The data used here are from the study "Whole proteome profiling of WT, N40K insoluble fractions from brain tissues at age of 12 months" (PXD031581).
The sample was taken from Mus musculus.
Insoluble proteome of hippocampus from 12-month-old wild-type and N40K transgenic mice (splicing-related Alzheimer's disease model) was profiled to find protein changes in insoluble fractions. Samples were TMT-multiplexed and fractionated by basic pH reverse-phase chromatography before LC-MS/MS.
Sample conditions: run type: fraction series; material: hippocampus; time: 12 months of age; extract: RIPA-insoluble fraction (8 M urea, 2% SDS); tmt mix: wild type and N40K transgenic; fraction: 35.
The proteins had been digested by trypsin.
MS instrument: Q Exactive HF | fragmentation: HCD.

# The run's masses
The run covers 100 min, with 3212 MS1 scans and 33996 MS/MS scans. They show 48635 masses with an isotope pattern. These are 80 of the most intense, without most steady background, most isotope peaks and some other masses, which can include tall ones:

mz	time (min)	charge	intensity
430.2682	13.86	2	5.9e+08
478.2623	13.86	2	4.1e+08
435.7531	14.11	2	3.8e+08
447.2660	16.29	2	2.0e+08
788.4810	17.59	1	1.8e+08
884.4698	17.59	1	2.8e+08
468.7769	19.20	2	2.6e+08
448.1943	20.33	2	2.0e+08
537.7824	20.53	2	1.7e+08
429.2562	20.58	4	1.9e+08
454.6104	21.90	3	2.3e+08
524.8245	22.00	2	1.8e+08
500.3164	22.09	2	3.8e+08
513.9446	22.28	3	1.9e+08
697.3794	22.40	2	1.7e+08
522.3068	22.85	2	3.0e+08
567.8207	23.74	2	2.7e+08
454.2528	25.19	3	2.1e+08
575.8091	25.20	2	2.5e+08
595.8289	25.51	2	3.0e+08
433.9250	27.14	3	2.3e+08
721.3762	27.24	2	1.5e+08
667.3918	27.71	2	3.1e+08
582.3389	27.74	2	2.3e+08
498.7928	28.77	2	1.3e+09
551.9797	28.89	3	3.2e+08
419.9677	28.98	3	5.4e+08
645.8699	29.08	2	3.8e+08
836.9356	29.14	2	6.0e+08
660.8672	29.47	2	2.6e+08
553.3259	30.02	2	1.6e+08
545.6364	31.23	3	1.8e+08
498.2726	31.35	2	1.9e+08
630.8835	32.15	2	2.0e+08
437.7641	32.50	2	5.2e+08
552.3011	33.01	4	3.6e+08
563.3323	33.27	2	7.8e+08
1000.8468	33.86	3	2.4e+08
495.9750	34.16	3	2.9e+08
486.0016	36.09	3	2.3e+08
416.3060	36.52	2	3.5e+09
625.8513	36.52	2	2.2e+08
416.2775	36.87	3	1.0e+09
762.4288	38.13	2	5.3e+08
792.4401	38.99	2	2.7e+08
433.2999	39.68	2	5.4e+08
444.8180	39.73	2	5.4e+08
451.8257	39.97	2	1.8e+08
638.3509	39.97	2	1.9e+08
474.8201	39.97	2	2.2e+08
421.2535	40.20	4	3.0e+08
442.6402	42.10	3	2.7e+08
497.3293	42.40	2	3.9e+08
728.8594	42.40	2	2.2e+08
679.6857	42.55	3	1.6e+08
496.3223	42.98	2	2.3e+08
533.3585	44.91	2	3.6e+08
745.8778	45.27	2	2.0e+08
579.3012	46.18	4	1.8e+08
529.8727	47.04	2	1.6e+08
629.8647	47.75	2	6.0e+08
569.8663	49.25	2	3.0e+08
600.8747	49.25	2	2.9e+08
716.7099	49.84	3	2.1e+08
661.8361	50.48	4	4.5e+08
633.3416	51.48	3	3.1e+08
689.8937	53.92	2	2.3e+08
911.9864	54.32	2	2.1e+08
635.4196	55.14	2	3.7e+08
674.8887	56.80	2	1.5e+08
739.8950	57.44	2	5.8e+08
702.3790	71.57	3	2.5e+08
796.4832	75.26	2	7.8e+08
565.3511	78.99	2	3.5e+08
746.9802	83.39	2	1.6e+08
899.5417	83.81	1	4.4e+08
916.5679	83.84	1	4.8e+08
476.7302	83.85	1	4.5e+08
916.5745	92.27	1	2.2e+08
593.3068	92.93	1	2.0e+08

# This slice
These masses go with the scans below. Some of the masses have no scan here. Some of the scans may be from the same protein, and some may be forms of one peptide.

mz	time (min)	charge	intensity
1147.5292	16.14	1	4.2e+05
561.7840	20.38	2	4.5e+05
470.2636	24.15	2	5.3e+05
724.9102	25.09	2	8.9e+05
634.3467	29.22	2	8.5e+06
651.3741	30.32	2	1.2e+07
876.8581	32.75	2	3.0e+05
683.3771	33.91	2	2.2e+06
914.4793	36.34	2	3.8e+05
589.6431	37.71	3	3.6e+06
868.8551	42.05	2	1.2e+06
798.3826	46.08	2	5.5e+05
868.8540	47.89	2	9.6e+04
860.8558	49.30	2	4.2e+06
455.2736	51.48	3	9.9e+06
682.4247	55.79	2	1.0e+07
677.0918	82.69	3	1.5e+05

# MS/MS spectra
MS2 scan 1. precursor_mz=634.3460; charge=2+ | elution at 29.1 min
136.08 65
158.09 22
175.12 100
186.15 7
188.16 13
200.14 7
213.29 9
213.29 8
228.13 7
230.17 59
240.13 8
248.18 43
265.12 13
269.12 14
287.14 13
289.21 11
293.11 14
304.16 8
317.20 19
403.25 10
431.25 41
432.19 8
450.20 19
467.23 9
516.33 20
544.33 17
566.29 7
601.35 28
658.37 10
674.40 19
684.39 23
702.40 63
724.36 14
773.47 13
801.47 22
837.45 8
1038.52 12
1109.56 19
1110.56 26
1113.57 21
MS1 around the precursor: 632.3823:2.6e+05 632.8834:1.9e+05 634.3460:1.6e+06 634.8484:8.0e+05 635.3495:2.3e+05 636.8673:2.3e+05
Leading candidate: [+229.1629]-SNIGTVYER [0.99]
Protein: MAP kinase-activating death domain protein (Madd, Q80U28)
Explained peaks:
- 136.08: immonium Y
- 158.09: y1-NH3
- 175.12: y1
- 200.14: int NI-CO
- 228.13: int NI
- 230.17: cleaved tag
- 265.12: int YE-CO
- 287.14: y2-NH3
- 289.21: a1
- 293.11: int YE
- 304.16: y2
- 317.20: b1
- 403.25: a2
- 431.25: b2
- 450.20: y3-NH3
- 467.23: y3
- 516.33: a3
- 544.33: b3
- 566.29: y4
- 601.35: b4
- 674.40: a5
- 684.39: b5-H2O
- 702.40: b5
- 724.36: y6
- 773.47: a6
- 801.47: b6
- 837.45: y7

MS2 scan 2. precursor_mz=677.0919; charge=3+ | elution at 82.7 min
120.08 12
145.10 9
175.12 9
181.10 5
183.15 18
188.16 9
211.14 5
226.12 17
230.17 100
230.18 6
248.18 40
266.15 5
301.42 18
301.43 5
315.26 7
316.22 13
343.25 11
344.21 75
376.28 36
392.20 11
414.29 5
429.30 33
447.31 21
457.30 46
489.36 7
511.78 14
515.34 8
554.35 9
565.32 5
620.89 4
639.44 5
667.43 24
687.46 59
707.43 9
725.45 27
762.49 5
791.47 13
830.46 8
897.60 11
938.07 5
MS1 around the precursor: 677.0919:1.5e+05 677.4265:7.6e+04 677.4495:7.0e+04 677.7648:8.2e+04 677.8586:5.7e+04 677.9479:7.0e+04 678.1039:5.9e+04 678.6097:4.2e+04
Leading candidate: [+229.1629]-IATARPPAFITTIAK[+229.1629] [0.90]
Protein: WD repeat-containing protein 7 (Wdr7, Q920I9)
Explained peaks:
- 120.08: immonium F
- 230.17: cleaved tag
- 315.26: a1
- 343.25: b1
- 376.28: y1
- 414.29: b2
- 429.30: y2-H2O
- 447.31: y2
- 515.34: b3
- 725.45: b5-NH3
- 762.49: y5

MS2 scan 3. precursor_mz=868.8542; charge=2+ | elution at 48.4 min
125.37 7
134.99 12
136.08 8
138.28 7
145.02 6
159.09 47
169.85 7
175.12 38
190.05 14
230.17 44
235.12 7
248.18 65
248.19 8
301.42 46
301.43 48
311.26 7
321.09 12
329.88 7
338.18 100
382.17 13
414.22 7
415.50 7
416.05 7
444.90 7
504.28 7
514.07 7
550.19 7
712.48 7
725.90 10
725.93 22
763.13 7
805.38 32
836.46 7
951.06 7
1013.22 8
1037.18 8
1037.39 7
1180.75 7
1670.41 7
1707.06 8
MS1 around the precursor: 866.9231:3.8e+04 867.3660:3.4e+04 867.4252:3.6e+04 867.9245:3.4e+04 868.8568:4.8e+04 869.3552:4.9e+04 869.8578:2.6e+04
Leading candidate: [+42.0106]-M[+15.9949]MWQC[+57.0215]HPSAPDYR [0.85]
Protein: Isoform 2 of Ankyrin repeat and sterile alpha motif domain-containing protein 1B (Anks1b, Q8BIZ1-2) (or a close relative)
Explained peaks:
- 136.08: immonium Y
- 159.09: immonium W
- 175.12: y1
- 190.05: b1
- 321.09: b2
- 338.18: y2
- 805.38: y7

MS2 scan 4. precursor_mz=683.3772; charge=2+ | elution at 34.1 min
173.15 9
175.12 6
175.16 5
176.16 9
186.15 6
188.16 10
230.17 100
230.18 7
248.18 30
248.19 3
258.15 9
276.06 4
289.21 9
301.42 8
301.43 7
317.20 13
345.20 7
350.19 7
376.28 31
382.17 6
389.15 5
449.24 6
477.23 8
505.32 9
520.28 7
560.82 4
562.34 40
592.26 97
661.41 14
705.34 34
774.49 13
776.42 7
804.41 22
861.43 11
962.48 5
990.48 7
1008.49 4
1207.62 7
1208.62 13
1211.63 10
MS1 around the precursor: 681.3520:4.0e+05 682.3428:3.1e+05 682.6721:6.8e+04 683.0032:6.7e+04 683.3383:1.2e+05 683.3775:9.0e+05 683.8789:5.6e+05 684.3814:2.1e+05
Leading candidate: [+229.1629]-SC[+57.0215]DLVGEK[+229.1629] [0.99]
Protein: Cation-dependent mannose-6-phosphate receptor (M6pr, P24668)
Explained peaks:
- 230.17: cleaved tag
- 276.06: int C[+57.0215]D
- 289.21: a1
- 317.20: b1
- 376.28: y1
- 389.15: int C[+57.0215]DL
- 449.24: a2
- 477.23: b2
- 505.32: y2
- 562.34: y3
- 592.26: b3
- 661.41: y4
- 705.34: b4
- 774.49: y5
- 776.42: a5
- 804.41: b5
- 861.43: b6
- 962.48: a7
- 990.48: b7

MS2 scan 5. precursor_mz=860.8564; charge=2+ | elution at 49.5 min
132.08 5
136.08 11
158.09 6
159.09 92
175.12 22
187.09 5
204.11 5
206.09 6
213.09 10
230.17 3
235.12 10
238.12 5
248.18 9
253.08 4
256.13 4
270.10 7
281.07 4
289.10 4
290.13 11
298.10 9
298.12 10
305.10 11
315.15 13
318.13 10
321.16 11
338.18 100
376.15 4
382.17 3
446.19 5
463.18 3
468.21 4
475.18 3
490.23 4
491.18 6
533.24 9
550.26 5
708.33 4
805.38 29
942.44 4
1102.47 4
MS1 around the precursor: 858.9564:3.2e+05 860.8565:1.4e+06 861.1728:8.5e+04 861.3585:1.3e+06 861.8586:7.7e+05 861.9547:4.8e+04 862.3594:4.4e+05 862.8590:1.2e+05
Relative to scan 3, the neutral mass is about 16.00 Da lighter. Shared peaks include that scan's y1, y2 and y7. Moved by the same mass: scan 3's b2 to 305.10.
Leading candidate: [+42.0106]-MMWQC[+57.0215]HPSAPDYR [0.99]
Protein: Isoform 2 of Ankyrin repeat and sterile alpha motif domain-containing protein 1B (Anks1b, Q8BIZ1-2) (or a close relative)
Explained peaks:
- 136.08: immonium Y
- 158.09: y1-NH3
- 159.09: immonium W
- 175.12: y1
- 213.09: int PD
- 235.12: int HP
- 238.12: int PSA-H2O
- 256.13: int PSA
- 270.10: int C[+57.0215]H-CO
- 289.10: int QC[+57.0215]
- 290.13: int MW-CO
- 298.10: int C[+57.0215]H
- 305.10: b2
- 315.15: int WQ
- 318.13: int MW
- 321.16: y2-NH3
- 338.18: y2
- 376.15: int PDY
- 446.19: int MWQ
- 463.18: a3
- 468.21: int PSAPD
- 475.18: int WQC[+57.0215]
- 491.18: b3
- 533.24: y4-NH3
- 550.26: y4
- 708.33: y6
- 805.38: y7
- 942.44: y8
- 1102.47: y9

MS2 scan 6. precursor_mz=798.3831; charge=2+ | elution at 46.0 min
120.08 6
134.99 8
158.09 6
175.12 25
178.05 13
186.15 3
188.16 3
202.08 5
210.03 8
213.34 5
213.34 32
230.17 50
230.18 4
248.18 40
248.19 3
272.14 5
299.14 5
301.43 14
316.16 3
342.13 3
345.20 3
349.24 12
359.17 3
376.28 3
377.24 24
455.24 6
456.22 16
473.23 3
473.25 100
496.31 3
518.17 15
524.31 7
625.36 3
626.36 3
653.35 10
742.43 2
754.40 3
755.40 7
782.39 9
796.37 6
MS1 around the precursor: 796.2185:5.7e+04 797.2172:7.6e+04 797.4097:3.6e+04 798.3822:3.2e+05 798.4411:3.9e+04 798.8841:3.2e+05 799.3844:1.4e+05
Leading candidate: [+229.1629]-FFEEPEDPSNR [0.99]
Protein: Serine/threonine-protein phosphatase 2A 55 kDa regulatory subunit B beta isoform (Ppp2r2b, Q6ZWR4)
Explained peaks:
- 120.08: immonium F
- 158.09: y1-NH3
- 175.12: y1
- 202.08: int SN
- 230.17: cleaved tag
- 272.14: y2-NH3
- 299.14: int PSN
- 342.13: int PED
- 349.24: a1
- 377.24: b1
- 455.24: y4-H2O
- 456.22: y4-NH3
- 473.25: y4
- 496.31: a2
- 524.31: b2
- 625.36: a3
- 653.35: b3
- 754.40: a4
- 782.39: b4

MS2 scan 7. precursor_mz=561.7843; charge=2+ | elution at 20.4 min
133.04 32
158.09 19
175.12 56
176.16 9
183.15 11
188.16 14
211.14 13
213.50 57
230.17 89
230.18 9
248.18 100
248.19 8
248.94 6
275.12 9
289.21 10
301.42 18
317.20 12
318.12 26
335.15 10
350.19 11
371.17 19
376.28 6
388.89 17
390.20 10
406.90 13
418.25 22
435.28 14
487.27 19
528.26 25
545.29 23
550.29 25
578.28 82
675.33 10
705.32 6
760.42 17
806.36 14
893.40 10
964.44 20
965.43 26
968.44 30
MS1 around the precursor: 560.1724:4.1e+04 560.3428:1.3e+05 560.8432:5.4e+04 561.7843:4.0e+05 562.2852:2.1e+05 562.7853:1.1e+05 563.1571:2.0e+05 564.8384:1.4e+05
Leading candidate: [+229.1629]-STC[+57.0215]PLC[+57.0215]R [0.80]; [+229.1629]-STC[+57.0215]PIC[+57.0215]R [0.15]
Mass alone cannot separate the I and L versions.
Protein: E3 ubiquitin-protein ligase listerin (Ltn1, Q6A009) (or a close relative)
Explained peaks for the first candidate:
- 133.04: immonium C(cam)
- 158.09: y1-NH3
- 175.12: y1
- 230.17: cleaved tag
- 289.21: a1
- 317.20: b1
- 318.12: y2-NH3
- 335.15: y2
- 371.17: int C[+57.0215]PL
- 418.25: b2
- 528.26: y4-NH3
- 545.29: y4
- 550.29: a3
- 578.28: b3
- 675.33: b4
- 705.32: y5
- 806.36: y6

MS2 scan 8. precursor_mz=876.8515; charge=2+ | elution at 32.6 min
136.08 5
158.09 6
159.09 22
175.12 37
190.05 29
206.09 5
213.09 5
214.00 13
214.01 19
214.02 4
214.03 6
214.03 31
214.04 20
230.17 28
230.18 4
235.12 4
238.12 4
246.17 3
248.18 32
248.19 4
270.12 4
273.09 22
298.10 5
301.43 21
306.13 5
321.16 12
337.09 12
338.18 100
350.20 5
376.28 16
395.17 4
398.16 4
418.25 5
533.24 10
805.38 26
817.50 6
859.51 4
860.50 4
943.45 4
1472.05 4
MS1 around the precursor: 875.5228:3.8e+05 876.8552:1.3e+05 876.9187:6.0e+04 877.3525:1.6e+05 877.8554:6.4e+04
Relative to scan 3, this peptide measures about 15.99 Da heavier. Recurring here: that scan's b1, y1, y2 and y7. Moved by the same mass: scan 3's b2 to 337.09.
Leading candidate: [+42.0106]-M[+15.9949]M[+15.9949]WQC[+57.0215]HPSAPDYR [0.90]
Protein: Isoform 2 of Ankyrin repeat and sterile alpha motif domain-containing protein 1B (Anks1b, Q8BIZ1-2) (or a close relative)
Explained peaks:
- 136.08: immonium Y
- 158.09: y1-NH3
- 159.09: immonium W
- 175.12: y1
- 190.05: b1
- 213.09: int PD
- 235.12: int HP
- 273.09: b2-CH4SO
- 298.10: int C[+57.0215]H
- 321.16: y2-NH3
- 337.09: b2
- 338.18: y2
- 533.24: y4-NH3
- 805.38: y7

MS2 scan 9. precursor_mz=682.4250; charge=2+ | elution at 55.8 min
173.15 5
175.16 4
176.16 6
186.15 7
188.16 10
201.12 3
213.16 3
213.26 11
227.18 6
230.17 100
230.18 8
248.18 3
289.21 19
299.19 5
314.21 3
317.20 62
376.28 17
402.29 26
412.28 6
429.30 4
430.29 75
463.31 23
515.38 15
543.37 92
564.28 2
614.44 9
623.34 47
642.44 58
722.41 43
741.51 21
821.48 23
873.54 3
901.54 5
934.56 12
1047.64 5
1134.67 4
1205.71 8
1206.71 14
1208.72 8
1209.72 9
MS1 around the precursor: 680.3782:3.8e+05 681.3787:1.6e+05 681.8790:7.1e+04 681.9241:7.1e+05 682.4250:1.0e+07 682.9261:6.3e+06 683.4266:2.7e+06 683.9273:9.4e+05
Leading candidate: [+229.1629]-SLLVVC[+57.0215]SK[+229.1629] [0.99]
Protein: WD repeat-containing protein 7 (Wdr7, Q920I9)
Explained peaks:
- 213.16: int LV
- 227.18: int LL
- 230.17: cleaved tag
- 289.21: a1
- 317.20: b1
- 376.28: y1
- 402.29: a2
- 412.28: b2-H2O
- 430.29: b2
- 463.31: y2
- 515.38: a3
- 543.37: b3
- 614.44: a4
- 623.34: y3
- 642.44: b4
- 722.41: y4
- 741.51: b5
- 821.48: y5
- 873.54: a6
- 901.54: b6
- 934.56: y6
- 1047.64: y7

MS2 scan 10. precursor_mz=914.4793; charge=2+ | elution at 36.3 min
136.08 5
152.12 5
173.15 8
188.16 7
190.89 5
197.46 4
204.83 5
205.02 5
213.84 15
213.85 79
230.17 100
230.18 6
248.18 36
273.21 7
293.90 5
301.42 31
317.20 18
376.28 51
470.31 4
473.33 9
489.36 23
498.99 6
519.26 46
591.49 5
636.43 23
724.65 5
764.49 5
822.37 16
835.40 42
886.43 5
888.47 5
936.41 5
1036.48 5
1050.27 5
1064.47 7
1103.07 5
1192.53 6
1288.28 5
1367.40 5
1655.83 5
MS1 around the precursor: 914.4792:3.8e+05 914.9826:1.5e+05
Leading candidate: [+229.1629]-SSN[+0.9840]SSENQQFLK[+229.1629] [0.98]
Protein: MAP kinase-activating death domain protein (Madd, Q80U28)
Explained peaks:
- 230.17: cleaved tag
- 317.20: b1
- 376.28: y1
- 489.36: y2
- 519.26: b3
- 636.43: y3
- 764.49: y4
- 822.37: b6
- 936.41: b7
- 1036.48: a8
- 1064.47: b8
- 1192.53: b9

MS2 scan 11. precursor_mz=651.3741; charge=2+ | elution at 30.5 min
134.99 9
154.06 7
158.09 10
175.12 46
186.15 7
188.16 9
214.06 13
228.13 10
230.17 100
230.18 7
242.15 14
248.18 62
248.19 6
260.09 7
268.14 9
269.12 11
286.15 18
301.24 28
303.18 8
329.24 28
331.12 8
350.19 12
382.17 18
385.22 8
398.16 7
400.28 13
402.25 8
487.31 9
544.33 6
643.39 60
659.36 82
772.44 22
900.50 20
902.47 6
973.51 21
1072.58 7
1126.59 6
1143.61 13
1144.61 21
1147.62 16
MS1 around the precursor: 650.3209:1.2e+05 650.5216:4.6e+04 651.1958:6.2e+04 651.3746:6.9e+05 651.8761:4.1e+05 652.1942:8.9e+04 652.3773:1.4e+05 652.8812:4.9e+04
Leading candidate: [+229.1629]-VASGDLQVQR [0.99]
Protein: Immunoglobulin superfamily member 8 (Igsf8, Q8R366)
Explained peaks:
- 158.09: y1-NH3
- 175.12: y1
- 228.13: int QV
- 230.17: cleaved tag
- 242.15: int LQ
- 260.09: int SGD
- 286.15: y2-NH3
- 301.24: a1
- 303.18: y2
- 329.24: b1
- 331.12: int ASGD
- 385.22: y3-NH3
- 400.28: b2
- 402.25: y3
- 487.31: b3
- 544.33: b4
- 643.39: y5
- 659.36: b5
- 772.44: b6
- 900.50: b7
- 902.47: y8
- 973.51: y9

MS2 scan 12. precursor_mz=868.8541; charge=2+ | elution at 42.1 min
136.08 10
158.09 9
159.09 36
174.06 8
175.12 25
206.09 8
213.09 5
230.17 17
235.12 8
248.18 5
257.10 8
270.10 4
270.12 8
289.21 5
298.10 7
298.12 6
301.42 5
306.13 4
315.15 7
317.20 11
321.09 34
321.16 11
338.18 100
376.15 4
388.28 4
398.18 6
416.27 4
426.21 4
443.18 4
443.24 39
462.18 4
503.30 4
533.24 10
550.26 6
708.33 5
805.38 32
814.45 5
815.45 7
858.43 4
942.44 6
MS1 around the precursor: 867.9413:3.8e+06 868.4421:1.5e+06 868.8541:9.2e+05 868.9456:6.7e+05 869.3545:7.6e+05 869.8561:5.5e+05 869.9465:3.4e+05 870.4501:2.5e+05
The same precursor as scan 3, but 6 min earlier. A modification may sit on another residue here, which would move the fragments between the two sites. Shared peaks include that scan's b2, y1, y2 and y7.
Leading candidate: [+42.0106]-MM[+15.9949]WQC[+57.0215]HPSAPDYR [0.80]; [+42.0106]-M[+15.9949]MWQC[+57.0215]HPSAPDYR [0.15]
The doubt is over which residue is modified.
Protein: Isoform 2 of Ankyrin repeat and sterile alpha motif domain-containing protein 1B (Anks1b, Q8BIZ1-2) (or a close relative)
Explained peaks for the first candidate:
- 136.08: immonium Y
- 158.09: y1-NH3
- 159.09: immonium W
- 174.06: b1
- 175.12: y1
- 213.09: int PD
- 235.12: int HP
- 257.10: b2-CH4SO
- 270.10: int C[+57.0215]H-CO
- 298.10: int C[+57.0215]H
- 315.15: int WQ
- 321.09: b2
- 321.16: y2-NH3
- 338.18: y2
- 376.15: int PDY
- 443.18: b3-CH4SO
- 462.18: int M[+15.9949]WQ
- 533.24: y4-NH3
- 550.26: y4
- 708.33: y6
- 805.38: y7
- 942.44: y8

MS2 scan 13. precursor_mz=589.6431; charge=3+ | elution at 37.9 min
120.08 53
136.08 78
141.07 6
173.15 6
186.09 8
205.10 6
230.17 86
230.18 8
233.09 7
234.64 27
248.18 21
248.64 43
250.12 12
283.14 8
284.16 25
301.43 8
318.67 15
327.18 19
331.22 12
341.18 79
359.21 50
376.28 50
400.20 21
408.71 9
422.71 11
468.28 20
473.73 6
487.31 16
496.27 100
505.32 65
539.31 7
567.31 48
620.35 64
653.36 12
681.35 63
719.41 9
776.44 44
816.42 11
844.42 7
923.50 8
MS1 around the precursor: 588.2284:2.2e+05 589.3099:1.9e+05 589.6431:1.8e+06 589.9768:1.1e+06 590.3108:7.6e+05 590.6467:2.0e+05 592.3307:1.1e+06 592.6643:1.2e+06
Leading candidate: [+229.1629]-EHANYFGVDEK[+229.1629] [0.99]
Protein: Signal-induced proliferation-associated 1-like protein 3 (Sipa1l3, G3X9J0)
Explained peaks:
- 120.08: immonium F
- 136.08: immonium Y
- 186.09: int AN
- 205.10: int FG
- 230.17: cleaved tag
- 248.64: b2²⁺
- 284.16: b3²⁺
- 331.22: a1
- 341.18: b4²⁺
- 359.21: b1
- 376.28: y1
- 422.71: b5²⁺
- 468.28: a2
- 487.31: y2-H2O
- 496.27: b2
- 505.32: y2
- 539.31: a3
- 567.31: b3
- 620.35: y3
- 653.36: a4
- 681.35: b4
- 719.41: y4
- 776.44: y5
- 816.42: a5
- 844.42: b5
- 923.50: y6

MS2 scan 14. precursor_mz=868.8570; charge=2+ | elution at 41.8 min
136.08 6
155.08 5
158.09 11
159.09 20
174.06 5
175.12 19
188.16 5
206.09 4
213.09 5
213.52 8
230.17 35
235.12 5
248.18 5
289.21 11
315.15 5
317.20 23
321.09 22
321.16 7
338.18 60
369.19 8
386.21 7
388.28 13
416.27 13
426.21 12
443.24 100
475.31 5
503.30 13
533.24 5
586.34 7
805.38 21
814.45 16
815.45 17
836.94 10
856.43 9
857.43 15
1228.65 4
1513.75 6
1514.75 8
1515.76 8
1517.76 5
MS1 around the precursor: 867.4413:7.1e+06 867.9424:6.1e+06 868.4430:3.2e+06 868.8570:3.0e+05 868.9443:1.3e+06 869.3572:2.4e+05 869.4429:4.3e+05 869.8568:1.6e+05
Same precursor as scan 3, but 7 min earlier. A modification may sit on another residue here, which would move the fragments between the two sites. Recurring here: that scan's b2, y1, y2 and y7.
Leading candidate: [+42.0106]-MM[+15.9949]WQC[+57.0215]HPSAPDYR [0.80]; [+42.0106]-M[+15.9949]MWQC[+57.0215]HPSAPDYR [0.10]
The doubt is over which residue is modified.
Protein: Isoform 2 of Ankyrin repeat and sterile alpha motif domain-containing protein 1B (Anks1b, Q8BIZ1-2) (or a close relative)
Explained peaks for the first candidate:
- 136.08: immonium Y
- 158.09: y1-NH3
- 159.09: immonium W
- 174.06: b1
- 175.12: y1
- 321.09: b2
- 321.16: y2-NH3
- 338.18: y2
- 533.24: y4-NH3
- 805.38: y7
Apparently also in the isolation window: [+229.1629]-SVSM[+15.9949]LDLQGDGPGGR, 2+, precursor 867.44. Ions: y4 386.21, b2 416.27, y5 443.24, b3 503.30, y9 856.43

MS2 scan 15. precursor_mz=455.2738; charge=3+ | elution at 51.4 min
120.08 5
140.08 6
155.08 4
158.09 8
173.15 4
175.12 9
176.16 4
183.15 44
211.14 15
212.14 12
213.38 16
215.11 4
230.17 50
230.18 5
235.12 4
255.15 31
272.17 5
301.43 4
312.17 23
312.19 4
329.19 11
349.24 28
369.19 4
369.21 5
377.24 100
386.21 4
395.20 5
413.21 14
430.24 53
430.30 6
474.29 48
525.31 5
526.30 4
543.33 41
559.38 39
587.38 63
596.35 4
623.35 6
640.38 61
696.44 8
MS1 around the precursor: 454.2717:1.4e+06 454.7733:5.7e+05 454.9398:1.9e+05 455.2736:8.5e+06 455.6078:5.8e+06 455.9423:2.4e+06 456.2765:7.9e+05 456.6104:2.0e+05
Leading candidate: [+229.1629]-FPLHPLTGPR [0.99]
Protein: Isoform 2 of Ankyrin repeat and sterile alpha motif domain-containing protein 1B (Anks1b, Q8BIZ1-2) (or a close relative)
Explained peaks:
- 120.08: immonium F
- 155.08: int GP
- 158.09: y1-NH3
- 175.12: y1
- 183.15: int PL-CO
- 211.14: int PL
- 230.17: cleaved tag
- 235.12: int HP
- 255.15: y2-NH3
- 272.17: y2
- 312.17: y3-NH3
- 312.19: int PLT
- 329.19: y3
- 349.24: a1
- 369.21: int PLTG
- 377.24: b1
- 413.21: y4-NH3
- 430.24: y4
- 474.29: b2
- 525.31: y5-H2O
- 526.30: y5-NH3
- 543.33: y5
- 559.38: a3
- 587.38: b3
- 623.35: y6-NH3
- 640.38: y6

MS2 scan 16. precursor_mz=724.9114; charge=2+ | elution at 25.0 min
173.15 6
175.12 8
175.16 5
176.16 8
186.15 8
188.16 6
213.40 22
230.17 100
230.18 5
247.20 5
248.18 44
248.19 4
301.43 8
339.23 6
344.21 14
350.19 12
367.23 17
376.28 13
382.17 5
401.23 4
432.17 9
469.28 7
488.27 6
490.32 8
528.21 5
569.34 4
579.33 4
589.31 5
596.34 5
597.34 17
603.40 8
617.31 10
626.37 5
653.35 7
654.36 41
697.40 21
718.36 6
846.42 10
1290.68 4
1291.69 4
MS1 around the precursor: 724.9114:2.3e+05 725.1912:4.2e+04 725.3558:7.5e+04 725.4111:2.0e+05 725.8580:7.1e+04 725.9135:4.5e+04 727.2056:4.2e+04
Leading candidate: [+229.1629]-NGSETQLNK[+229.1629] [0.99]
Protein: MAP kinase-activating death domain protein (Madd, Q80U28)
Explained peaks:
- 230.17: cleaved tag
- 344.21: b1
- 376.28: y1
- 401.23: b2
- 488.27: b3
- 490.32: y2
- 589.31: a4
- 603.40: y3
- 617.31: b4
- 718.36: b5
- 846.42: b6

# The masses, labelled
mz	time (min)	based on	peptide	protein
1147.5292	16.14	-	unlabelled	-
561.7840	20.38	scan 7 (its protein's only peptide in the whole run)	[+229.1629]-STC[+57.0215]PLC[+57.0215]R (I or L uncertain)	Ltn1 (or a close relative) (rests on one peptide)
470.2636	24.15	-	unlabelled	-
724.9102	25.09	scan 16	[+229.1629]-NGSETQLNK[+229.1629]	Madd
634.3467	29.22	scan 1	[+229.1629]-SNIGTVYER	Madd
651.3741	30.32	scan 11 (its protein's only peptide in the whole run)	[+229.1629]-VASGDLQVQR	Igsf8 (rests on one peptide)
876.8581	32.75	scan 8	[+42.0106]-M[+15.9949]M[+15.9949]WQC[+57.0215]HPSAPDYR	Anks1b (or a close relative)
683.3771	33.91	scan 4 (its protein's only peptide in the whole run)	[+229.1629]-SC[+57.0215]DLVGEK[+229.1629]	M6pr (rests on one peptide)
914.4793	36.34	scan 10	[+229.1629]-SSN[+0.9840]SSENQQFLK[+229.1629]	Madd
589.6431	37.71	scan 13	[+229.1629]-EHANYFGVDEK[+229.1629]	Sipa1l3
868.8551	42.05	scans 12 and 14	[+42.0106]-MM[+15.9949]WQC[+57.0215]HPSAPDYR (site uncertain)	Anks1b (or a close relative)
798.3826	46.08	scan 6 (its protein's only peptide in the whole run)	[+229.1629]-FFEEPEDPSNR	Ppp2r2b (rests on one peptide)
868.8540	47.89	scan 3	[+42.0106]-M[+15.9949]MWQC[+57.0215]HPSAPDYR	Anks1b (or a close relative)
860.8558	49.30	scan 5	[+42.0106]-MMWQC[+57.0215]HPSAPDYR	Anks1b (or a close relative)
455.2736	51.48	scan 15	[+229.1629]-FPLHPLTGPR	Anks1b (or a close relative)
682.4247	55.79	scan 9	[+229.1629]-SLLVVC[+57.0215]SK[+229.1629]	Wdr7
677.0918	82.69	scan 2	[+229.1629]-IATARPPAFITTIAK[+229.1629]	Wdr7

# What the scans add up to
- Scans 1, 10 and 16: 3 peptides of MAP kinase-activating death domain protein (Madd, Q80U28). These scans cover residues 934-945, 1465-1473 and 1497-1505 of its 1577 residues.
- Scans 2 and 9: 2 peptides of WD repeat-containing protein 7 (Wdr7, Q920I9). These scans cover residues 229-236 and 1261-1275 of its 1489 residues.
- Scans 3, 5, 8, 12, 14 and 15: 2 peptides of Isoform 2 of Ankyrin repeat and sterile alpha motif domain-containing protein 1B (Anks1b, Q8BIZ1-2). These scans cover residues 1-13 and 26-35 of its 426 residues. Each could also come from a close relative.